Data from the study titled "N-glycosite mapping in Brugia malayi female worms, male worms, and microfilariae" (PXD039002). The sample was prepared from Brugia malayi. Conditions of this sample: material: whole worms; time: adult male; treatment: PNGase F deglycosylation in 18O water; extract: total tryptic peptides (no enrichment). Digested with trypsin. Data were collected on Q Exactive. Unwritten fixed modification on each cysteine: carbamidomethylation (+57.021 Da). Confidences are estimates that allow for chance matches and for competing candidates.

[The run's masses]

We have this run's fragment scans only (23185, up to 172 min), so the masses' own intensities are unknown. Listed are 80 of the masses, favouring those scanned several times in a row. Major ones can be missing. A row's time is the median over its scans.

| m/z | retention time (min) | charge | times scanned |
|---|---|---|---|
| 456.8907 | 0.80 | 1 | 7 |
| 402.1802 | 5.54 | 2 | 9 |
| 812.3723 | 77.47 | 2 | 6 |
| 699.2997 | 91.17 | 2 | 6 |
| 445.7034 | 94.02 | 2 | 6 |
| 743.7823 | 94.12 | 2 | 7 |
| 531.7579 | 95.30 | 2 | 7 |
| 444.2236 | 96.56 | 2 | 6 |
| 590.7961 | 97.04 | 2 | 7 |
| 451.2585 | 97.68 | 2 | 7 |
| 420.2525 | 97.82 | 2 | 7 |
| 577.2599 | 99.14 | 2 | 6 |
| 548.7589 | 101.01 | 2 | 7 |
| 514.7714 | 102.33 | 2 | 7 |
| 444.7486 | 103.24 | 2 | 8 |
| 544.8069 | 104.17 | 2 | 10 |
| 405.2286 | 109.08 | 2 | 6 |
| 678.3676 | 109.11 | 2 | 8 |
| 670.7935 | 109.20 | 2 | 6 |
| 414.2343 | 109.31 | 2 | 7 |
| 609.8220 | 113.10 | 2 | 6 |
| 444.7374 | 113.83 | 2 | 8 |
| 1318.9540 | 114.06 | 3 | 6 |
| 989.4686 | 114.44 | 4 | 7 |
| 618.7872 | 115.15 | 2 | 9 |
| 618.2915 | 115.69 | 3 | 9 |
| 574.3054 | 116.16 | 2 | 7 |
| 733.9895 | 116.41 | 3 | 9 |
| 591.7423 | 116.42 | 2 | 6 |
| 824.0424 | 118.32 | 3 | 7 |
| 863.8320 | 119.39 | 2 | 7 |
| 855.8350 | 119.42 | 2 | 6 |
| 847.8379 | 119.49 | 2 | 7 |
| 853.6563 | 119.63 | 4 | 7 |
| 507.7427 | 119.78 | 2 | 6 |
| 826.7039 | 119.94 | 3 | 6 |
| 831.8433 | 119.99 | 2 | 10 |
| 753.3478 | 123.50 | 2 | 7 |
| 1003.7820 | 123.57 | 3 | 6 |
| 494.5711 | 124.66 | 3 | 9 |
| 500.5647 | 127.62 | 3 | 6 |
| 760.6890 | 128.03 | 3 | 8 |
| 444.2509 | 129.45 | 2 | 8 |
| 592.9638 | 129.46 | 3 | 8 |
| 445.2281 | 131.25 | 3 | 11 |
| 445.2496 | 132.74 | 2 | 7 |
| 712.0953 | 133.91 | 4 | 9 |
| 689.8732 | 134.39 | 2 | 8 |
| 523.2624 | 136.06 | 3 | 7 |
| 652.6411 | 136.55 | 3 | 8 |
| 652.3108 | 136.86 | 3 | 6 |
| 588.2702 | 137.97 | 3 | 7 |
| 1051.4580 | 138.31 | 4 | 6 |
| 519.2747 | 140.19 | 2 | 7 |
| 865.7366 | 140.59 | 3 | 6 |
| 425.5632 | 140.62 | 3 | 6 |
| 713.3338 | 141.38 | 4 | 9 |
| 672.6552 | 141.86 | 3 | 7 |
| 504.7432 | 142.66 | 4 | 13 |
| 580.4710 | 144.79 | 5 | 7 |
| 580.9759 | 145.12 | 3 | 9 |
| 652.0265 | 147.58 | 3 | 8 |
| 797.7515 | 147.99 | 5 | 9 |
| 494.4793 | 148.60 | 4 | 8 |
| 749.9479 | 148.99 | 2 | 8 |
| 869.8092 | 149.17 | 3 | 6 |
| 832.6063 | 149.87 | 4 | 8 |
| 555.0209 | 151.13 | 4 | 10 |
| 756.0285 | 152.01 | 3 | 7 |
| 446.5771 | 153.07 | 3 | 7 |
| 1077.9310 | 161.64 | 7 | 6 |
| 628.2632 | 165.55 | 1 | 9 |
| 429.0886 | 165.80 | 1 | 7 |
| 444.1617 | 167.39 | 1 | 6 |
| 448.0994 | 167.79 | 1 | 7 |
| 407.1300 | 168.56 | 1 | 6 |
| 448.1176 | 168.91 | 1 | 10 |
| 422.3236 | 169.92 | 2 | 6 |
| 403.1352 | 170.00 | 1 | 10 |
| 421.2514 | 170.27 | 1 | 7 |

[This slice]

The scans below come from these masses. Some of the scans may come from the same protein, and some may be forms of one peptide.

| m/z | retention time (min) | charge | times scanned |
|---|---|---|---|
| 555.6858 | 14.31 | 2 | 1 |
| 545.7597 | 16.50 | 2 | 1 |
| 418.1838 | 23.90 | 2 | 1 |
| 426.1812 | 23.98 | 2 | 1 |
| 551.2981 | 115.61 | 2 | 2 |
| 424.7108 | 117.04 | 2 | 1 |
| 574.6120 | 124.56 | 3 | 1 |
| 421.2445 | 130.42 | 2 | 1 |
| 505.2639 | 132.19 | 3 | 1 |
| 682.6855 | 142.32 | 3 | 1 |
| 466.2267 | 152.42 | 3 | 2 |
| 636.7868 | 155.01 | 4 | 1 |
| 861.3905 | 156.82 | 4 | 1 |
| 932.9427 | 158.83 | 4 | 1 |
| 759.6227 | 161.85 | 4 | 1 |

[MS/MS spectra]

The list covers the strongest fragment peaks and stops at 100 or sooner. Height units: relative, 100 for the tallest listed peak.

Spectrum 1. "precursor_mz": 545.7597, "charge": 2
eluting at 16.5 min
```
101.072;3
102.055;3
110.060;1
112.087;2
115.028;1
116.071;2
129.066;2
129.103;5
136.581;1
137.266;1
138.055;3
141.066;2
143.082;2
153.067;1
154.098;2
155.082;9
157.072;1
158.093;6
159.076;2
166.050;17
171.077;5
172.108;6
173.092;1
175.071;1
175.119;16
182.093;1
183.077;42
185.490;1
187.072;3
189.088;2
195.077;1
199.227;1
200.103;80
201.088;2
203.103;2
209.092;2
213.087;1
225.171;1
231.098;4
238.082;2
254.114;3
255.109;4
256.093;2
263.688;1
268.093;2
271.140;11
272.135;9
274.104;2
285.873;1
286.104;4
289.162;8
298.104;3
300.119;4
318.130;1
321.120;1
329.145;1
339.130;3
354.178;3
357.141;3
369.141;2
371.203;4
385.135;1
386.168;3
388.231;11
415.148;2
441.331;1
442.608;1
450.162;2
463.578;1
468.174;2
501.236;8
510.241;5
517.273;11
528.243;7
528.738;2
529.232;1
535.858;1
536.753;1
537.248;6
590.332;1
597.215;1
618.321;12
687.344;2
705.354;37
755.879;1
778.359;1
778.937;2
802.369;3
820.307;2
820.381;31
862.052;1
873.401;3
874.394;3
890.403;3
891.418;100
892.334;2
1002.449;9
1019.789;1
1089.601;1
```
Peptide: AQADSTEVNR, 0.99
Peak identities:
m/z 101.072: immonium Q
m/z 102.055: immonium E
m/z 112.087: immonium R-NH3
m/z 158.093: y1-NH3
m/z 159.076: int(AD-CO)
m/z 171.077: int(ST-H2O)
m/z 172.108: a2
m/z 175.119: y1
m/z 182.093: b2-H2O
m/z 183.077: b2-NH3
m/z 187.072: int(AD)
m/z 189.088: int(ST)
m/z 200.103: b2
m/z 203.103: int(TE-CO)
m/z 213.087: int(TE-H2O)
m/z 231.098: int(TE)
m/z 254.114: b3-NH3
m/z 256.093: int(ADS-H2O)
m/z 271.140: b3
m/z 272.135: y2-NH3
m/z 274.104: int(ADS)
m/z 289.162: y2
m/z 300.119: int(STE-H2O)
m/z 318.130: int(STE)
m/z 369.141: b4-NH3
m/z 371.203: y3-NH3
m/z 386.168: b4
m/z 388.231: y3
m/z 501.236: y9-H2O++
m/z 510.241: y9++
m/z 517.273: y4
m/z 536.753: p-H2O++
m/z 537.248: p-NH3++
m/z 618.321: y5
m/z 687.344: y6-H2O
m/z 705.354: y6
m/z 820.381: y7
m/z 873.401: y8-H2O
m/z 874.394: y8-NH3
m/z 891.418: y8
m/z 1002.449: y9-NH3

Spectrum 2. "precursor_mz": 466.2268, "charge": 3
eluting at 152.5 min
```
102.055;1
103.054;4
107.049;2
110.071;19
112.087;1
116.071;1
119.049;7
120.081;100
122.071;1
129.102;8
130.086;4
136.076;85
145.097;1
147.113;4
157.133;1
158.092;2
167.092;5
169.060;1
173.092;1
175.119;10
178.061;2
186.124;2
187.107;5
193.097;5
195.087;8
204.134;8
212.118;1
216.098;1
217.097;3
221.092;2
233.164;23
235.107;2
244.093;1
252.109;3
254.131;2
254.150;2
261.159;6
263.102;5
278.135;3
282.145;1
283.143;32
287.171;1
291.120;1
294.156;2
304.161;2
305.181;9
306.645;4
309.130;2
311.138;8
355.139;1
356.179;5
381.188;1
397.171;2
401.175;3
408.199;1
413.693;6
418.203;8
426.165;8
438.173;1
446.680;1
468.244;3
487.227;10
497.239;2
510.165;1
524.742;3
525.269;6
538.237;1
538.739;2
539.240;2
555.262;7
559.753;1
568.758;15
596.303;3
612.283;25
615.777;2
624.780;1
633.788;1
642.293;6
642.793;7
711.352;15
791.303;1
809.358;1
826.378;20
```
Peptide: IFYFDVGHNER, 0.99
Peak identities:
m/z 102.055: immonium E
m/z 110.071: immonium H
m/z 112.087: immonium R-NH3
m/z 120.081: immonium F
m/z 136.076: immonium Y
m/z 158.092: y1-NH3
m/z 167.092: int(GH-CO)
m/z 175.119: y1
m/z 195.087: int(GH)
m/z 216.098: int(NE-CO)
m/z 233.164: a2
m/z 235.107: int(FD-CO)
m/z 244.093: int(NE)
m/z 252.109: int(HN)
m/z 261.159: b2
m/z 263.102: int(FD)
m/z 278.135: y4++
m/z 283.143: int(FY-CO)
m/z 294.156: int(VGH)
m/z 304.161: y2
m/z 306.645: y5++
m/z 309.130: int(GHN)
m/z 311.138: int(FY)
m/z 356.179: y6++
m/z 401.175: y3-NH3
m/z 408.199: int(VGHN)
m/z 413.693: y7++
m/z 418.203: y3
m/z 426.165: int(YFD)
m/z 438.173: int(GHNE)
m/z 487.227: y8++
m/z 538.237: y4-NH3
m/z 555.262: y4
m/z 559.753: y9-H2O++
m/z 568.758: y9++
m/z 612.283: y5
m/z 642.293: y10++
m/z 642.793: y10++ iso1
m/z 711.352: y6
m/z 809.358: y7-NH3
m/z 826.378: y7

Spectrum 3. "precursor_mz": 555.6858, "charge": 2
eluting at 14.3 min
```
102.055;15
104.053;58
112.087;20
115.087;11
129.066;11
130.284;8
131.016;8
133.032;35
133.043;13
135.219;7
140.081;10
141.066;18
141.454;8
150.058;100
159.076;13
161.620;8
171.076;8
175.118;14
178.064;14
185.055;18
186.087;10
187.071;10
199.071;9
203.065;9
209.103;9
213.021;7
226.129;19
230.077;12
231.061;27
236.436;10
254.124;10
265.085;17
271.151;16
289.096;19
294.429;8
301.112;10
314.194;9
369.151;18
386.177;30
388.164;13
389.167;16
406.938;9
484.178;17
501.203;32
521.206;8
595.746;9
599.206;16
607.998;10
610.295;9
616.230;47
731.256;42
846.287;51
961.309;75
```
Peptide: RNDDDDDDM, 0.99
Peak identities:
m/z 104.053: immonium M
m/z 112.087: immonium R-NH3
m/z 150.058: y1
m/z 203.065: int(DD-CO)
m/z 230.077: int(ND)
m/z 231.061: int(DD)
m/z 254.124: b2-NH3
m/z 265.085: y2
m/z 271.151: b2
m/z 369.151: b3-NH3
m/z 386.177: b3
m/z 484.178: b4-NH3
m/z 501.203: b4
m/z 599.206: b5-NH3
m/z 616.230: b5
m/z 731.256: b6
m/z 846.287: b7
m/z 961.309: b8

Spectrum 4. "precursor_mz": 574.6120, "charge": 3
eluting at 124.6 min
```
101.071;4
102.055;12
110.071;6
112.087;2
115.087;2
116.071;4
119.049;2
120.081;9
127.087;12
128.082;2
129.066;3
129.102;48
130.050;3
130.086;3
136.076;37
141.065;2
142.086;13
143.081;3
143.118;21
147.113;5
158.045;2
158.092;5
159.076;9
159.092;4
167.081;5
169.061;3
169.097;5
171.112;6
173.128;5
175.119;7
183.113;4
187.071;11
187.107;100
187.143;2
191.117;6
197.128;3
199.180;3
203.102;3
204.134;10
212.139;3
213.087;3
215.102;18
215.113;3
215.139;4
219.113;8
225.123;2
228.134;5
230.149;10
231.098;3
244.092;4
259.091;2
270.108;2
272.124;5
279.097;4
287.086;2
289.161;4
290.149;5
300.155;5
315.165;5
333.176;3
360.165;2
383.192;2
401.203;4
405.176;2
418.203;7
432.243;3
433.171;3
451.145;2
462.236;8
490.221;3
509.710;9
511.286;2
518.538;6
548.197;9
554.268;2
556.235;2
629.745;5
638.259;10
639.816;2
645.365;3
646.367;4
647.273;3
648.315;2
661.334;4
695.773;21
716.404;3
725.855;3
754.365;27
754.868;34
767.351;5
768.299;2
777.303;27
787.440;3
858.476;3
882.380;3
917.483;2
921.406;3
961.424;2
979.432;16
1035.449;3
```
Peptide: DVGELTKPN[Deamidated]GYDVEGK, 0.99
Peak identities:
m/z 102.055: immonium E
m/z 129.102: y1-H2O
m/z 130.086: y1-NH3
m/z 136.076: immonium Y
m/z 147.113: y1
m/z 187.107: a2
m/z 204.134: y2
m/z 215.102: b2
m/z 270.108: int(PN[Deamidated]G)
m/z 272.124: b3
m/z 300.155: int(GEL)
m/z 315.165: y3-H2O
m/z 333.176: y3
m/z 401.203: int(GELT)
m/z 432.243: y4
m/z 433.171: int(PN[Deamidated]GY)
m/z 451.145: int(N[Deamidated]GYD)
m/z 490.221: y9++
m/z 548.197: int(PN[Deamidated]GYD)
m/z 554.268: y10++
m/z 661.334: y12++
m/z 725.855: y13++
m/z 754.365: y14++
m/z 754.868: y14++ iso1
m/z 767.351: y7
m/z 882.380: y8
m/z 961.424: y9-H2O
m/z 979.432: y9

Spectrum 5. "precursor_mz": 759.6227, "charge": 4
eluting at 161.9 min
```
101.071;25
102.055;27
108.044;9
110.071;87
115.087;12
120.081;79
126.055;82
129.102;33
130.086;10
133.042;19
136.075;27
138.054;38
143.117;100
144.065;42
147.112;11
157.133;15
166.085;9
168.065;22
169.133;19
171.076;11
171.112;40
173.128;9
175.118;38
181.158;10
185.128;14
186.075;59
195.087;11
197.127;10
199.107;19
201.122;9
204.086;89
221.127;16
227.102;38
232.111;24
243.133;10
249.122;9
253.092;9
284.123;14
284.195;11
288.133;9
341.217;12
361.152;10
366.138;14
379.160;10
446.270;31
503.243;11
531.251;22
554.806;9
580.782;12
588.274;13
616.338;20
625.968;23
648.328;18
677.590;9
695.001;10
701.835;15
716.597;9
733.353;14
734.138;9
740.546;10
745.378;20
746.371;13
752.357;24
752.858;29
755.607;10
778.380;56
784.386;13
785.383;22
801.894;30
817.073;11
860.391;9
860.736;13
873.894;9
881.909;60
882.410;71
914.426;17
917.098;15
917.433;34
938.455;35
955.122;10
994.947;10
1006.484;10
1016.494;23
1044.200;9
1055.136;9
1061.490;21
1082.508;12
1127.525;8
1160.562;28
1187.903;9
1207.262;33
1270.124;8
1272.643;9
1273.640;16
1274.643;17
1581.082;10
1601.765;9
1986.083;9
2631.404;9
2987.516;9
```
Peptide: VVVHDNNPEGVICVTFQNVEHSDTAVR, 0.99
Peak identities:
m/z 101.071: immonium Q
m/z 102.055: immonium E
m/z 110.071: immonium H
m/z 120.081: immonium F
m/z 133.042: immonium C(cam)
m/z 175.118: y1
m/z 284.123: int(PEG)
m/z 361.152: int(CVT)
m/z 446.270: y4
m/z 531.251: b10++
m/z 580.782: b11++
m/z 588.274: y15+++
m/z 625.968: y16+++
m/z 648.328: y6
m/z 701.835: y12++
m/z 752.357: y13++
m/z 752.858: y13++ iso1
m/z 778.380: b7
m/z 785.383: y7
m/z 801.894: y14++
m/z 881.909: y15++
m/z 882.410: y15++ iso1
m/z 914.426: y8
m/z 938.455: y16++
m/z 1016.494: y18++
m/z 1061.490: b10
m/z 1160.562: b11
m/z 1273.640: b12
m/z 1274.643: b12 iso1

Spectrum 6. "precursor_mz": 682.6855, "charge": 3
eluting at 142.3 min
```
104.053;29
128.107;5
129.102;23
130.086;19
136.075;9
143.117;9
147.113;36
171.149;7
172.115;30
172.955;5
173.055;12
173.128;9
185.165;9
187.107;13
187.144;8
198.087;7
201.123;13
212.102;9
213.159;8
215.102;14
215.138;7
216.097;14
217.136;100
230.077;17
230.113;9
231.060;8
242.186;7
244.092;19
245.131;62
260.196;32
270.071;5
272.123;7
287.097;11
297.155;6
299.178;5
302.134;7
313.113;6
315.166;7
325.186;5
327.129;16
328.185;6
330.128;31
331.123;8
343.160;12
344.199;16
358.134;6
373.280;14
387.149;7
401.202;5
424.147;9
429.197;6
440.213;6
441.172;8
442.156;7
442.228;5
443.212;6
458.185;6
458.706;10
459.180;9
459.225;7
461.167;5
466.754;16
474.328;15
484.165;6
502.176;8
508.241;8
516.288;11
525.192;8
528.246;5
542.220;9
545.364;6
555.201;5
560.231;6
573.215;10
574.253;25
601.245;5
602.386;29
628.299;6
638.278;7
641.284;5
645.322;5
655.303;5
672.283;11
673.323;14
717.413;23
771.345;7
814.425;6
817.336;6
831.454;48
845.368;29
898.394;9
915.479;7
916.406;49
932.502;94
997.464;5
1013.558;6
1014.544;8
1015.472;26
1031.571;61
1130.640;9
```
Peptide: MLVDDVGDAVVTNDGATILK, 0.99
Peak identities:
m/z 104.053: immonium M
m/z 129.102: y1-H2O
m/z 130.086: y1-NH3
m/z 147.113: y1
m/z 173.055: int(GD)
m/z 173.128: int(VT-CO)
m/z 185.165: int(LV-CO)
m/z 187.107: int(VD-CO)
m/z 187.144: y3++
m/z 198.087: int(TN-H2O)
m/z 201.123: int(VT)
m/z 212.102: int(GAT-H2O)
m/z 213.159: int(LV)
m/z 215.102: int(VD)
m/z 215.138: int(TI)
m/z 216.097: int(TN)
m/z 217.136: a2
m/z 230.077: int(ND)
m/z 230.113: int(GAT)
m/z 231.060: int(DD)
m/z 242.186: y2-H2O
m/z 244.092: int(GDA)
m/z 245.131: b2
m/z 260.196: y2
m/z 272.123: int(DVG)
m/z 287.097: int(NDG)
m/z 297.155: int(VTN-H2O)
m/z 313.113: int(TND-H2O)
m/z 315.166: int(VTN)
m/z 328.185: int(LVD)
m/z 330.128: int(VDD)
m/z 331.123: int(TND)
m/z 343.160: int(VGDA)
m/z 344.199: b3
m/z 358.134: int(NDGA)
m/z 373.280: y3
m/z 387.149: int(DDVG)
m/z 429.197: int(VDDV)
m/z 443.212: int(LVDD)
m/z 459.225: b4
m/z 466.754: y9++
m/z 474.328: y4
m/z 516.288: y10++
m/z 545.364: y5
m/z 574.253: b5
m/z 602.386: y6
m/z 645.322: a6
m/z 673.323: b6
m/z 717.413: y7
m/z 814.425: y8-NH3
m/z 831.454: y8
m/z 845.368: b8
m/z 898.394: b9-H2O
m/z 915.479: y9-NH3
m/z 916.406: b9
m/z 932.502: y9
m/z 997.464: b10-H2O
m/z 1013.558: y10-H2O
m/z 1014.544: y10-NH3
m/z 1015.472: b10
m/z 1031.571: y10
m/z 1130.640: y11

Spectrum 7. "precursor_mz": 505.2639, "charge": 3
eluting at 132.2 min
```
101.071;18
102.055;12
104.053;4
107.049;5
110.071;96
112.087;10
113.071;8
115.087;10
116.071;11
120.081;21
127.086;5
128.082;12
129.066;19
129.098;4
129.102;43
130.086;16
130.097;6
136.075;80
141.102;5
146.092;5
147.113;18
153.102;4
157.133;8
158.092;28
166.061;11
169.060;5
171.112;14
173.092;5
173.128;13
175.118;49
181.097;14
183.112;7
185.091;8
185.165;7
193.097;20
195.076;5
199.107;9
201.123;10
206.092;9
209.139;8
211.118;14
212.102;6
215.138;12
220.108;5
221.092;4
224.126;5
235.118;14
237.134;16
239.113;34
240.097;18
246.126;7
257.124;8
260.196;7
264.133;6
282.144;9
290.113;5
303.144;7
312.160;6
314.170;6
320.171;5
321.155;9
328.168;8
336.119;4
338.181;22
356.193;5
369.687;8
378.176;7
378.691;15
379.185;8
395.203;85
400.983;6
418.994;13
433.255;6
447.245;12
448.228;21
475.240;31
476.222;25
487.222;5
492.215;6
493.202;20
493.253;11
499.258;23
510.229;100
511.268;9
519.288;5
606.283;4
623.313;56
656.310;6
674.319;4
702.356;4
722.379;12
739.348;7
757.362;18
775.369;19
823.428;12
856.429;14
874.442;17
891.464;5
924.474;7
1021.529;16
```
Peptide: QQVHPTTVIN[Deamidated]GYR, 0.99
Peak identities:
m/z 101.071: a1
m/z 110.071: immonium H
m/z 112.087: immonium R-NH3
m/z 136.075: immonium Y
m/z 158.092: y1-NH3
m/z 171.112: int(PT-CO)
m/z 173.128: int(TV-CO)
m/z 175.118: y1
m/z 181.097: int(PT-H2O)
m/z 183.112: int(TV-H2O)
m/z 193.097: int(GY-CO)
m/z 199.107: int(PT)
m/z 201.123: int(TV)
m/z 209.139: int(VH-CO)
m/z 221.092: int(GY)
m/z 235.118: int(HP)
m/z 237.134: int(VH)
m/z 239.113: b2-H2O
m/z 240.097: b2-NH3
m/z 257.124: b2
m/z 312.160: y5++
m/z 320.171: y2-H2O
m/z 321.155: y2-NH3
m/z 336.119: int(N[Deamidated]GY)
m/z 338.181: y2
m/z 356.193: b3
m/z 378.176: y3-NH3
m/z 395.203: y3
m/z 475.240: b4-H2O
m/z 476.222: b4-NH3
m/z 493.202: y4-NH3
m/z 493.253: b4
m/z 499.258: p-H2O+++
m/z 510.229: y4
m/z 511.268: y9++
m/z 606.283: y5-NH3
m/z 623.313: y5
m/z 674.319: b6-NH3
m/z 722.379: y6
m/z 775.369: b7-NH3
m/z 823.428: y7
m/z 874.442: b8-NH3
m/z 891.464: b8
m/z 924.474: y8
m/z 1021.529: y9

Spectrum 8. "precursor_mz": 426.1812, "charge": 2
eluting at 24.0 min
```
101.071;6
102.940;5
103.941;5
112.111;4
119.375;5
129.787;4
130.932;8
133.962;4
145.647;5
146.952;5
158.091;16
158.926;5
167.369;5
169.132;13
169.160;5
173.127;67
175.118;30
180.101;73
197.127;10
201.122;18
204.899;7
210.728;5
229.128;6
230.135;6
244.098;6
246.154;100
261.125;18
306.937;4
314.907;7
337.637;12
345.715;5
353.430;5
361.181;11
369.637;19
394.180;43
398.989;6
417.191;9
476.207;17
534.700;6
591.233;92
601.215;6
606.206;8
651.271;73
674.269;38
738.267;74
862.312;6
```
Peptide: IM[Oxidation]DDDAR, 0.99
Peak identities:
m/z 158.091: y1-NH3
m/z 175.118: y1
m/z 197.127: b2-CH4SO
m/z 229.128: y2-NH3
m/z 246.154: y2
m/z 261.125: b2
m/z 337.637: y6-CH4SO++
m/z 361.181: y3
m/z 369.637: y6++
m/z 394.180: p-CH4SO++
m/z 476.207: y4
m/z 591.233: y5
m/z 606.206: b5
m/z 674.269: y6-CH4SO
m/z 738.267: y6

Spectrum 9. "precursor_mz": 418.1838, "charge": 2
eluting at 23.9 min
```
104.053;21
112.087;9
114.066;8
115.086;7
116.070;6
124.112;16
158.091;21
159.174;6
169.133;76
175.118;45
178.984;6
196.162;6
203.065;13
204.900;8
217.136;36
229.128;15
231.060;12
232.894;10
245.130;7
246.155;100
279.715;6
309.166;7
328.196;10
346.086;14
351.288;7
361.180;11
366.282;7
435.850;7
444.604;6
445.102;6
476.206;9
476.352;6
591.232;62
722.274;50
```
Against scan 8, this peptide measures about 15.99 Da lighter. The peaks in common include scan 8's y1, y2, y3, y4 and y5. Shifted by that mass: that scan's b2 to 245.130, y6 to 722.274.
Peptide: IMDDDAR, 0.99
Peak identities:
m/z 104.053: immonium M
m/z 112.087: immonium R-NH3
m/z 158.091: y1-NH3
m/z 175.118: y1
m/z 203.065: int(DD-CO)
m/z 217.136: a2
m/z 229.128: y2-NH3
m/z 231.060: int(DD)
m/z 245.130: b2
m/z 246.155: y2
m/z 346.086: int(DDD)
m/z 361.180: y3
m/z 476.206: y4
m/z 591.232: y5
m/z 722.274: y6

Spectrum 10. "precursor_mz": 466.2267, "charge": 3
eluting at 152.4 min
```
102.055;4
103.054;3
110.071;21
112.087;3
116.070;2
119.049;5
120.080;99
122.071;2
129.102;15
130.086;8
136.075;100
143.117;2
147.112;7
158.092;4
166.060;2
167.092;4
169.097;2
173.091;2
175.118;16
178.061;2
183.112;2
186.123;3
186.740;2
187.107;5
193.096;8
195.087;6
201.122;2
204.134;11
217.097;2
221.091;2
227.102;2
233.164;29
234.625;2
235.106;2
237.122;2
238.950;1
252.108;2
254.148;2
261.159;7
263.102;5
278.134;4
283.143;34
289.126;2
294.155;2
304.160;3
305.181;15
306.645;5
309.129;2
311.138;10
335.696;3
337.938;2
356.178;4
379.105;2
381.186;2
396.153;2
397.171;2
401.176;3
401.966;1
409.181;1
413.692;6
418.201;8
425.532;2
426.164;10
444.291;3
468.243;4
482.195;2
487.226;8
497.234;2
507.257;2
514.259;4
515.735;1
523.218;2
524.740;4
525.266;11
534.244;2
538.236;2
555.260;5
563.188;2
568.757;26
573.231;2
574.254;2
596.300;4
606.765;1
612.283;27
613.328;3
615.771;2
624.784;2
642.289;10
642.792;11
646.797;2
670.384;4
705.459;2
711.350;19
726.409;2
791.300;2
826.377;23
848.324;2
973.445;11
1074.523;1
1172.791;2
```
Same precursor as scan 2 and at about the same time. Shared peaks include that scan's y5++, y6, y6++, y7, y7++, y8++, y9++ and y10++.
Peptide: IFYFDVGHNER, 0.99
Peak identities:
m/z 102.055: immonium E
m/z 110.071: immonium H
m/z 112.087: immonium R-NH3
m/z 120.080: immonium F
m/z 136.075: immonium Y
m/z 158.092: y1-NH3
m/z 167.092: int(GH-CO)
m/z 175.118: y1
m/z 195.087: int(GH)
m/z 233.164: a2
m/z 235.106: int(FD-CO)
m/z 252.108: int(HN)
m/z 261.159: b2
m/z 263.102: int(FD)
m/z 278.134: y4++
m/z 283.143: int(FY-CO)
m/z 294.155: int(VGH)
m/z 304.160: y2
m/z 306.645: y5++
m/z 309.129: int(GHN)
m/z 311.138: int(FY)
m/z 356.178: y6++
m/z 401.176: y3-NH3
m/z 409.181: int(DVGH)
m/z 413.692: y7++
m/z 418.201: y3
m/z 426.164: int(YFD)
m/z 487.226: y8++
m/z 538.236: y4-NH3
m/z 555.260: y4
m/z 568.757: y9++
m/z 573.231: int(FYFD)
m/z 612.283: y5
m/z 642.289: y10++
m/z 642.792: y10++ iso1
m/z 711.350: y6
m/z 826.377: y7
m/z 973.445: y8

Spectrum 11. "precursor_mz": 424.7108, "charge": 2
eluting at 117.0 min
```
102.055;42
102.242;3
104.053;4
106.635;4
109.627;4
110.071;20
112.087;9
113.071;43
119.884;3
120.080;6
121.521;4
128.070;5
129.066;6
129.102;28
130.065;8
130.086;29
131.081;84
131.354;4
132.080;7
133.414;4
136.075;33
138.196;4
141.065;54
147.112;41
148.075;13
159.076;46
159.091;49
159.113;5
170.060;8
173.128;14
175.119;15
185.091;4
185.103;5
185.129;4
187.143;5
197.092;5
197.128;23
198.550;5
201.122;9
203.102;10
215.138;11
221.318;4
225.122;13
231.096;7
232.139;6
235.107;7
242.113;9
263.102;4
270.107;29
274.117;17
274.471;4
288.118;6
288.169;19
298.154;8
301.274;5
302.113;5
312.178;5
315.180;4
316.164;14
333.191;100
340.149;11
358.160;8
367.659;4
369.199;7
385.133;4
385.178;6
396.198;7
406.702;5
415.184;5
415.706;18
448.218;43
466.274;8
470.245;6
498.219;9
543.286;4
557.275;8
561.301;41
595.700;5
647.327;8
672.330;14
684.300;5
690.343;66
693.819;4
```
Peptide: GTEIDWK, 0.99
Peak identities:
m/z 102.055: immonium E
m/z 129.102: y1-H2O
m/z 130.086: y1-NH3
m/z 131.081: a2
m/z 141.065: b2-H2O
m/z 147.112: y1
m/z 159.076: b2
m/z 159.091: immonium W
m/z 203.102: int(TE-CO)
m/z 231.096: int(TE)
m/z 270.107: b3-H2O
m/z 274.117: int(DW-CO)
m/z 288.118: b3
m/z 302.113: int(DW)
m/z 315.180: y2-H2O
m/z 316.164: y2-NH3
m/z 333.191: y2
m/z 340.149: int(EID-H2O)
m/z 358.160: int(EID)
m/z 396.198: y6++
m/z 415.706: p-H2O++
m/z 448.218: y3
m/z 498.219: b5-H2O
m/z 543.286: y4-H2O
m/z 561.301: y4
m/z 672.330: y5-H2O
m/z 684.300: b6-H2O
m/z 690.343: y5

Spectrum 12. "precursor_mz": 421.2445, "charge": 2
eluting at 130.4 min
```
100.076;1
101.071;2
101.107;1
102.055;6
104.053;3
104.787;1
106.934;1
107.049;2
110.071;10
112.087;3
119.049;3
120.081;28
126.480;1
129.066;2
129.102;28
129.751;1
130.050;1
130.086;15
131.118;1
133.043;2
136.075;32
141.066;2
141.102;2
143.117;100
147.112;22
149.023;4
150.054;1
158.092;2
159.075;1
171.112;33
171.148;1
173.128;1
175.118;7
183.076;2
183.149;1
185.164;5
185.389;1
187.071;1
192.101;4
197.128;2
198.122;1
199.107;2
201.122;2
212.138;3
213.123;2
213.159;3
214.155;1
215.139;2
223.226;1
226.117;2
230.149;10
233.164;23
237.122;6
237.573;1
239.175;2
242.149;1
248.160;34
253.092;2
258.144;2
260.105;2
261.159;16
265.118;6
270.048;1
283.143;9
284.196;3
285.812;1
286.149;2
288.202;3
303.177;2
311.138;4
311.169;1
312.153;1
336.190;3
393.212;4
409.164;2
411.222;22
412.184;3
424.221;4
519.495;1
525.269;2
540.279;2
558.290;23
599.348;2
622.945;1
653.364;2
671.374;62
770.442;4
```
Peptide: AVLFYTK, 0.99
Peak identities:
m/z 101.107: immonium K
m/z 120.081: immonium F
m/z 129.102: y1-H2O
m/z 130.086: y1-NH3
m/z 136.075: immonium Y
m/z 143.117: a2
m/z 147.112: y1
m/z 171.112: b2
m/z 185.164: int(VL-CO)
m/z 213.159: int(VL)
m/z 230.149: y2-H2O
m/z 233.164: int(LF-CO)
m/z 237.122: int(YT-CO)
m/z 248.160: y2
m/z 261.159: int(LF)
m/z 265.118: int(YT)
m/z 283.143: int(FY-CO)
m/z 284.196: b3
m/z 311.138: int(FY)
m/z 336.190: y5++
m/z 393.212: y3-H2O
m/z 411.222: y3
m/z 412.184: int(FYT)
m/z 424.221: int(LFY)
m/z 525.269: int(LFYT)
m/z 540.279: y4-H2O
m/z 558.290: y4
m/z 653.364: y5-H2O
m/z 671.374: y5
m/z 770.442: y6

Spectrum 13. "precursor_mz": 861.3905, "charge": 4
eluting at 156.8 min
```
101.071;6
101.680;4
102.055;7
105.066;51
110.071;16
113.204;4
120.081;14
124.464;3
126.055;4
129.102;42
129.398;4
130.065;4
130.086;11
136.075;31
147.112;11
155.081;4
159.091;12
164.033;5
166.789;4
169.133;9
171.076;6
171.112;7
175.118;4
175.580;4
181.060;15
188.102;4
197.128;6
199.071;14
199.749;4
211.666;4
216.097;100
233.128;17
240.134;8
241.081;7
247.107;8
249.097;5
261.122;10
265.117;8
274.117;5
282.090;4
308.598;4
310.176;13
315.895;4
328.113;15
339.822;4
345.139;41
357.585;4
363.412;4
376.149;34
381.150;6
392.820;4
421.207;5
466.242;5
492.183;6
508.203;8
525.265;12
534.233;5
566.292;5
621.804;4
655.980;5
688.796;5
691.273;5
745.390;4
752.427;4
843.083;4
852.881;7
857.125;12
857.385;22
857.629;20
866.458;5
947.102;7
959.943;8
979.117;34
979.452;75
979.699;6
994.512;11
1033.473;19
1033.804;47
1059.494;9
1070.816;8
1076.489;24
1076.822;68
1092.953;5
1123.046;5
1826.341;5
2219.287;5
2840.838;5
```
Peptide: SQEYPYDWEKPTPVMESDEHGADLLSQYK, 0.90
Peak identities:
m/z 101.071: immonium Q
m/z 102.055: immonium E
m/z 110.071: immonium H
m/z 129.102: y1-H2O
m/z 130.086: y1-NH3
m/z 136.075: immonium Y
m/z 147.112: y1
m/z 159.091: immonium W
m/z 188.102: a2
m/z 199.071: b2-NH3
m/z 216.097: b2
m/z 310.176: y2
m/z 328.113: b3-NH3
m/z 345.139: b3
m/z 376.149: int(PYD)
m/z 381.150: int(HGAD)
m/z 421.207: y3-NH3
m/z 508.203: b4
m/z 525.265: y4
m/z 566.292: y10++
m/z 621.804: y11-H2O++
m/z 691.273: int(PYDWE)
m/z 852.881: y15-H2O++
m/z 857.125: p-NH3++++
m/z 866.458: y7
m/z 959.943: y17++
m/z 979.117: y25+++
m/z 979.452: y25+++ iso1
m/z 994.512: y9
m/z 1033.473: y26+++
m/z 1033.804: y26+++ iso1
m/z 1076.489: y27+++
m/z 1076.822: y27+++ iso1
m/z 1123.046: y20++

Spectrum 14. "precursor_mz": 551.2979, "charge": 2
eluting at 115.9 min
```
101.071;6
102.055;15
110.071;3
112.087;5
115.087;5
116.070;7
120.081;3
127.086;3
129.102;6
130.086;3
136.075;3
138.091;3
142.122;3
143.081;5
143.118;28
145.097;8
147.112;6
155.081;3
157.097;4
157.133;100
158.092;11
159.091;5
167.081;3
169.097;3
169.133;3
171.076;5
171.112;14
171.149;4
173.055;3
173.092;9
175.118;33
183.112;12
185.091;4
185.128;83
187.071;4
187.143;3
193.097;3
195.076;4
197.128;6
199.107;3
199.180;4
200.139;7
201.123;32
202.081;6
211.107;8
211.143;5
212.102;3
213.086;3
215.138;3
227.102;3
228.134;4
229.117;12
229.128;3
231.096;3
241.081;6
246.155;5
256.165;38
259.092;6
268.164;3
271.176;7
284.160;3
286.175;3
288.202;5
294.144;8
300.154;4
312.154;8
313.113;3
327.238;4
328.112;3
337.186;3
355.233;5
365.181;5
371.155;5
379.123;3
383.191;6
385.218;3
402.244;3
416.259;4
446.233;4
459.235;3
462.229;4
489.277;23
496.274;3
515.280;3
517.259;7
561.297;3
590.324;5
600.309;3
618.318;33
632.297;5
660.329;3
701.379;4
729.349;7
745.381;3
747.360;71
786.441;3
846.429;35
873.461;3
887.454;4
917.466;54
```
Peptide: ALAVEESNLR, 0.99
Peak identities:
m/z 102.055: immonium E
m/z 112.087: immonium R-NH3
m/z 143.118: int(AV-CO)
m/z 157.133: a2
m/z 158.092: y1-NH3
m/z 171.112: int(AV)
m/z 175.118: y1
m/z 185.128: b2
m/z 200.139: int(NL-CO)
m/z 201.123: int(VE-CO)
m/z 202.081: int(SN)
m/z 211.107: int(VE-H2O)
m/z 228.134: int(NL)
m/z 229.117: int(VE)
m/z 231.096: int(EE-CO)
m/z 241.081: int(EE-H2O)
m/z 256.165: b3
m/z 259.092: int(EE)
m/z 271.176: y2-NH3
m/z 288.202: y2
m/z 300.154: int(AVE)
m/z 327.238: a4
m/z 355.233: b4
m/z 365.181: y6-H2O++
m/z 385.218: y3-NH3
m/z 402.244: y3
m/z 459.235: y8++
m/z 489.277: y4
m/z 600.309: y5-H2O
m/z 618.318: y5
m/z 729.349: y6-H2O
m/z 747.360: y6
m/z 846.429: y7
m/z 917.466: y8

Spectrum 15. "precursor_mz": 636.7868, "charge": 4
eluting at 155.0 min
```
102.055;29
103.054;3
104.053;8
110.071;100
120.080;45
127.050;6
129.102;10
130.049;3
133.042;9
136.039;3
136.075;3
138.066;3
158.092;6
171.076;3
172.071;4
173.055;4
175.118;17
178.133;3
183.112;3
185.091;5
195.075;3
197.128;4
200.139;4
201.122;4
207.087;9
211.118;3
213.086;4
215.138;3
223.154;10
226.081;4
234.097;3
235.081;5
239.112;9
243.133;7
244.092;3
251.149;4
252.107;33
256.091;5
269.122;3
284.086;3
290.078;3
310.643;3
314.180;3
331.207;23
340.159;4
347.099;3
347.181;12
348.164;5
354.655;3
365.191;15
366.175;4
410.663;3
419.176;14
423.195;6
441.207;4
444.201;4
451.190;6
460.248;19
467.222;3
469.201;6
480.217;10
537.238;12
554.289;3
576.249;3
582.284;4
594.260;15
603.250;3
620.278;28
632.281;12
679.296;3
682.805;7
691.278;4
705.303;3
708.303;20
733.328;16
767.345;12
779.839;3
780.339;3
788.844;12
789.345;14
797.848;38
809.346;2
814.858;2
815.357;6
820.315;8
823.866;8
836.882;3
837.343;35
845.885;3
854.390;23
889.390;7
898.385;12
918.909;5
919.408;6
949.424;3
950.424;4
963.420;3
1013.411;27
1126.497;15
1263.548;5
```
Peptide: HNLN[Deamidated]GGNELETTHIDMFCEGVR, 0.98
Peak identities:
m/z 102.055: immonium E
m/z 104.053: immonium M
m/z 110.071: immonium H
m/z 120.080: immonium F
m/z 133.042: immonium C(cam)
m/z 158.092: y1-NH3
m/z 172.071: int(GN)
m/z 173.055: int(N[Deamidated]G)
m/z 175.118: y1
m/z 211.118: int(TH-CO)
m/z 215.138: int(EL-CO)
m/z 223.154: int(HI-CO)
m/z 226.081: int(NE-H2O)
m/z 234.097: b2-H2O
m/z 235.081: b2-NH3
m/z 239.112: int(TH)
m/z 243.133: int(EL)
m/z 244.092: int(NE)
m/z 251.149: int(HI)
m/z 252.107: b2
m/z 269.122: b5++
m/z 290.078: int(CE)
m/z 310.643: y5++
m/z 314.180: y3-NH3
m/z 331.207: y3
m/z 340.159: int(TTH)
m/z 347.099: int(CEG)
m/z 347.181: b3-H2O
m/z 348.164: b3-NH3
m/z 354.655: b7++
m/z 365.191: b3
m/z 366.175: int(HID)
m/z 410.663: b8-NH3++
m/z 419.176: b8++
m/z 460.248: y4
m/z 467.222: int(THID)
m/z 469.201: int(ETTH)
m/z 480.217: b4
m/z 537.238: b5
m/z 576.249: b6-H2O
m/z 594.260: b6
m/z 603.250: y5-NH3
m/z 620.278: y5
m/z 632.281: y10++
m/z 682.805: y11++
m/z 691.278: b7-NH3
m/z 708.303: b7
m/z 733.328: y12++
m/z 767.345: y6
m/z 788.844: y13-H2O++
m/z 789.345: y13-H2O++ iso1
m/z 797.848: y13++
m/z 809.346: a8
m/z 814.858: b15-H2O++
m/z 815.357: b15-NH3++
m/z 820.315: b8-NH3
m/z 823.866: b15++
m/z 837.343: b8
m/z 845.885: y14-NH3++
m/z 854.390: y14++
m/z 889.390: b16++
m/z 898.385: y7
m/z 918.909: y15++
m/z 919.408: y15++ iso1
m/z 950.424: b9
m/z 1013.411: y8
m/z 1126.497: y9
m/z 1263.548: y10

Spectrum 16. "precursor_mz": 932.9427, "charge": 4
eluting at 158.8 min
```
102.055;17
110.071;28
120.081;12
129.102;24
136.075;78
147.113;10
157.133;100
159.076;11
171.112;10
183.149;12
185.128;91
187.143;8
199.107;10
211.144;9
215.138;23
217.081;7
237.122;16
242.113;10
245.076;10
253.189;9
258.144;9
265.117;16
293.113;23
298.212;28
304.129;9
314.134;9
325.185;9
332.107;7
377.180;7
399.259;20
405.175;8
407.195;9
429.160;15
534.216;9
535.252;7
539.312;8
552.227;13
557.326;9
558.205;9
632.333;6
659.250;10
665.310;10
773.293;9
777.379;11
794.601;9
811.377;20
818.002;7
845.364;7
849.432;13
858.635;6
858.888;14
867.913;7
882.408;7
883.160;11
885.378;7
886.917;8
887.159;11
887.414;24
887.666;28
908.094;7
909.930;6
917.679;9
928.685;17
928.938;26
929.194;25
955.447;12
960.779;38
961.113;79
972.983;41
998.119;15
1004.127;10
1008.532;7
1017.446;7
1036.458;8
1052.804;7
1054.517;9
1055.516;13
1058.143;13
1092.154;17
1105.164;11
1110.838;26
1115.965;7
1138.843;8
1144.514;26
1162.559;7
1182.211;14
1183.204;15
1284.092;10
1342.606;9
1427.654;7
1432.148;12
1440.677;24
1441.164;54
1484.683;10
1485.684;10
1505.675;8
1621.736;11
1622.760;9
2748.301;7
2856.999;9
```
Peptide: AIITGTYEPTDDETNYPILHGYTKEEIEQMEK, 0.99
Peak identities:
m/z 102.055: immonium E
m/z 110.071: immonium H
m/z 129.102: y1-H2O
m/z 136.075: immonium Y
m/z 147.113: y1
m/z 157.133: a2
m/z 159.076: int(TG)
m/z 171.112: int(PT-CO)
m/z 183.149: int(PI-CO)
m/z 185.128: b2
m/z 187.143: int(IT-CO)
m/z 199.107: int(PT)
m/z 211.144: int(PI)
m/z 215.138: int(IT)
m/z 217.081: int(TD)
m/z 237.122: int(TY-CO)
m/z 245.076: int(DE)
m/z 258.144: y2-H2O
m/z 265.117: int(TY)
m/z 293.113: int(YE)
m/z 298.212: b3
m/z 314.134: int(PTD)
m/z 332.107: int(TDD)
m/z 399.259: b4
m/z 407.195: y3
m/z 429.160: int(PTDD)
m/z 535.252: y4
m/z 539.312: b6-H2O
m/z 557.326: b6
m/z 558.205: int(PTDDE)
m/z 659.250: int(PTDDET)
m/z 777.379: y6
m/z 811.377: y13++
m/z 849.432: b8
m/z 858.635: y29++++
m/z 858.888: y29++++ iso1
m/z 867.913: y14++
m/z 928.685: p-NH3++++
m/z 928.938: p-NH3++++ iso1
m/z 929.194: p-NH3++++ iso2
m/z 960.779: y24+++
m/z 961.113: y24+++ iso1
m/z 972.983: y16++
m/z 1017.446: y8-H2O
m/z 1054.517: y17++
m/z 1058.143: y26+++
m/z 1110.838: y28+++
m/z 1144.514: y29+++
m/z 1162.559: b11
m/z 1182.211: y30+++
m/z 1284.092: y21++
m/z 1427.654: y11
m/z 1432.148: y24-NH3++
m/z 1440.677: y24++
m/z 1484.683: y12
m/z 1485.684: y12 iso1

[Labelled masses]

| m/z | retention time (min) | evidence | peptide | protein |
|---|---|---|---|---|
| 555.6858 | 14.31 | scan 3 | RNDDDDDDM | Bma-cct-1 |
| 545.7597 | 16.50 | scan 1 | AQADSTEVNR | Bm9712 (A0A0J9XSY9) |
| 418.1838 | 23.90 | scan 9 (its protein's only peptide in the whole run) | IMDDDAR | Uncharacterized protein (A0A4E9ETM7) (rests on one peptide) |
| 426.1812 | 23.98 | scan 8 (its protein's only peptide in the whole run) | IM[Oxidation]DDDAR | Uncharacterized protein (A0A4E9ETM7) (rests on one peptide) |
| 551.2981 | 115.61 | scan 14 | ALAVEESNLR | Bm9712 (A0A0J9XSY9) |
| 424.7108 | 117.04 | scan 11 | GTEIDWK | Bma-nap-1 |
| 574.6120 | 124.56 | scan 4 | DVGELTKPN[Deamidated]GYDVEGK | Bma-nap-1 |
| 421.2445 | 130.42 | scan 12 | AVLFYTK | Bma-nap-1 |
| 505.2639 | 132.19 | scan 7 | QQVHPTTVIN[Deamidated]GYR | Bma-cct-1 |
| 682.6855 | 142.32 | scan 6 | MLVDDVGDAVVTNDGATILK | Bma-cct-1 |
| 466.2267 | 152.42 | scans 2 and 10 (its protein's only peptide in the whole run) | IFYFDVGHNER | Bm4103 (A0A1I9GCJ8) (rests on one peptide) |
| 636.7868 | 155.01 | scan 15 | HNLN[Deamidated]GGNELETTHIDMFCEGVR | Bma-gst-1 |
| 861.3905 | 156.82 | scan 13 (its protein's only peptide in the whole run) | SQEYPYDWEKPTPVMESDEHGADLLSQYK | Bm2077 (A0A0K0J4D4) (rests on one peptide) |
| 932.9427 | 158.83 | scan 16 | AIITGTYEPTDDETNYPILHGYTKEEIEQMEK | Bma-nap-1 |
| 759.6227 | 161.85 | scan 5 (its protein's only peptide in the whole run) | VVVHDNNPEGVICVTFQNVEHSDTAVR | bma-cus-2 (rests on one peptide) |

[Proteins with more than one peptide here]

- Scans 1 and 14: 2 peptides of Bm9712 (Bm9712, A0A0J9XSY9). These scans cover residues 186-195 and 227-236 of its 268 residues.
- Scans 3, 6 and 7: 3 peptides of T-complex protein 1 subunit alpha (Bma-cct-1, A0A0K0JJG4). These scans cover residues 48-67, 114-126 and 544-552 of its 552 residues.
- Scans 4, 11, 12 and 16: 4 peptides of BMA-NAP-1 (Bma-nap-1, A0A0K0J8P5). These scans cover residues 5-20, 75-106, 207-213 and 292-298 of its 327 residues.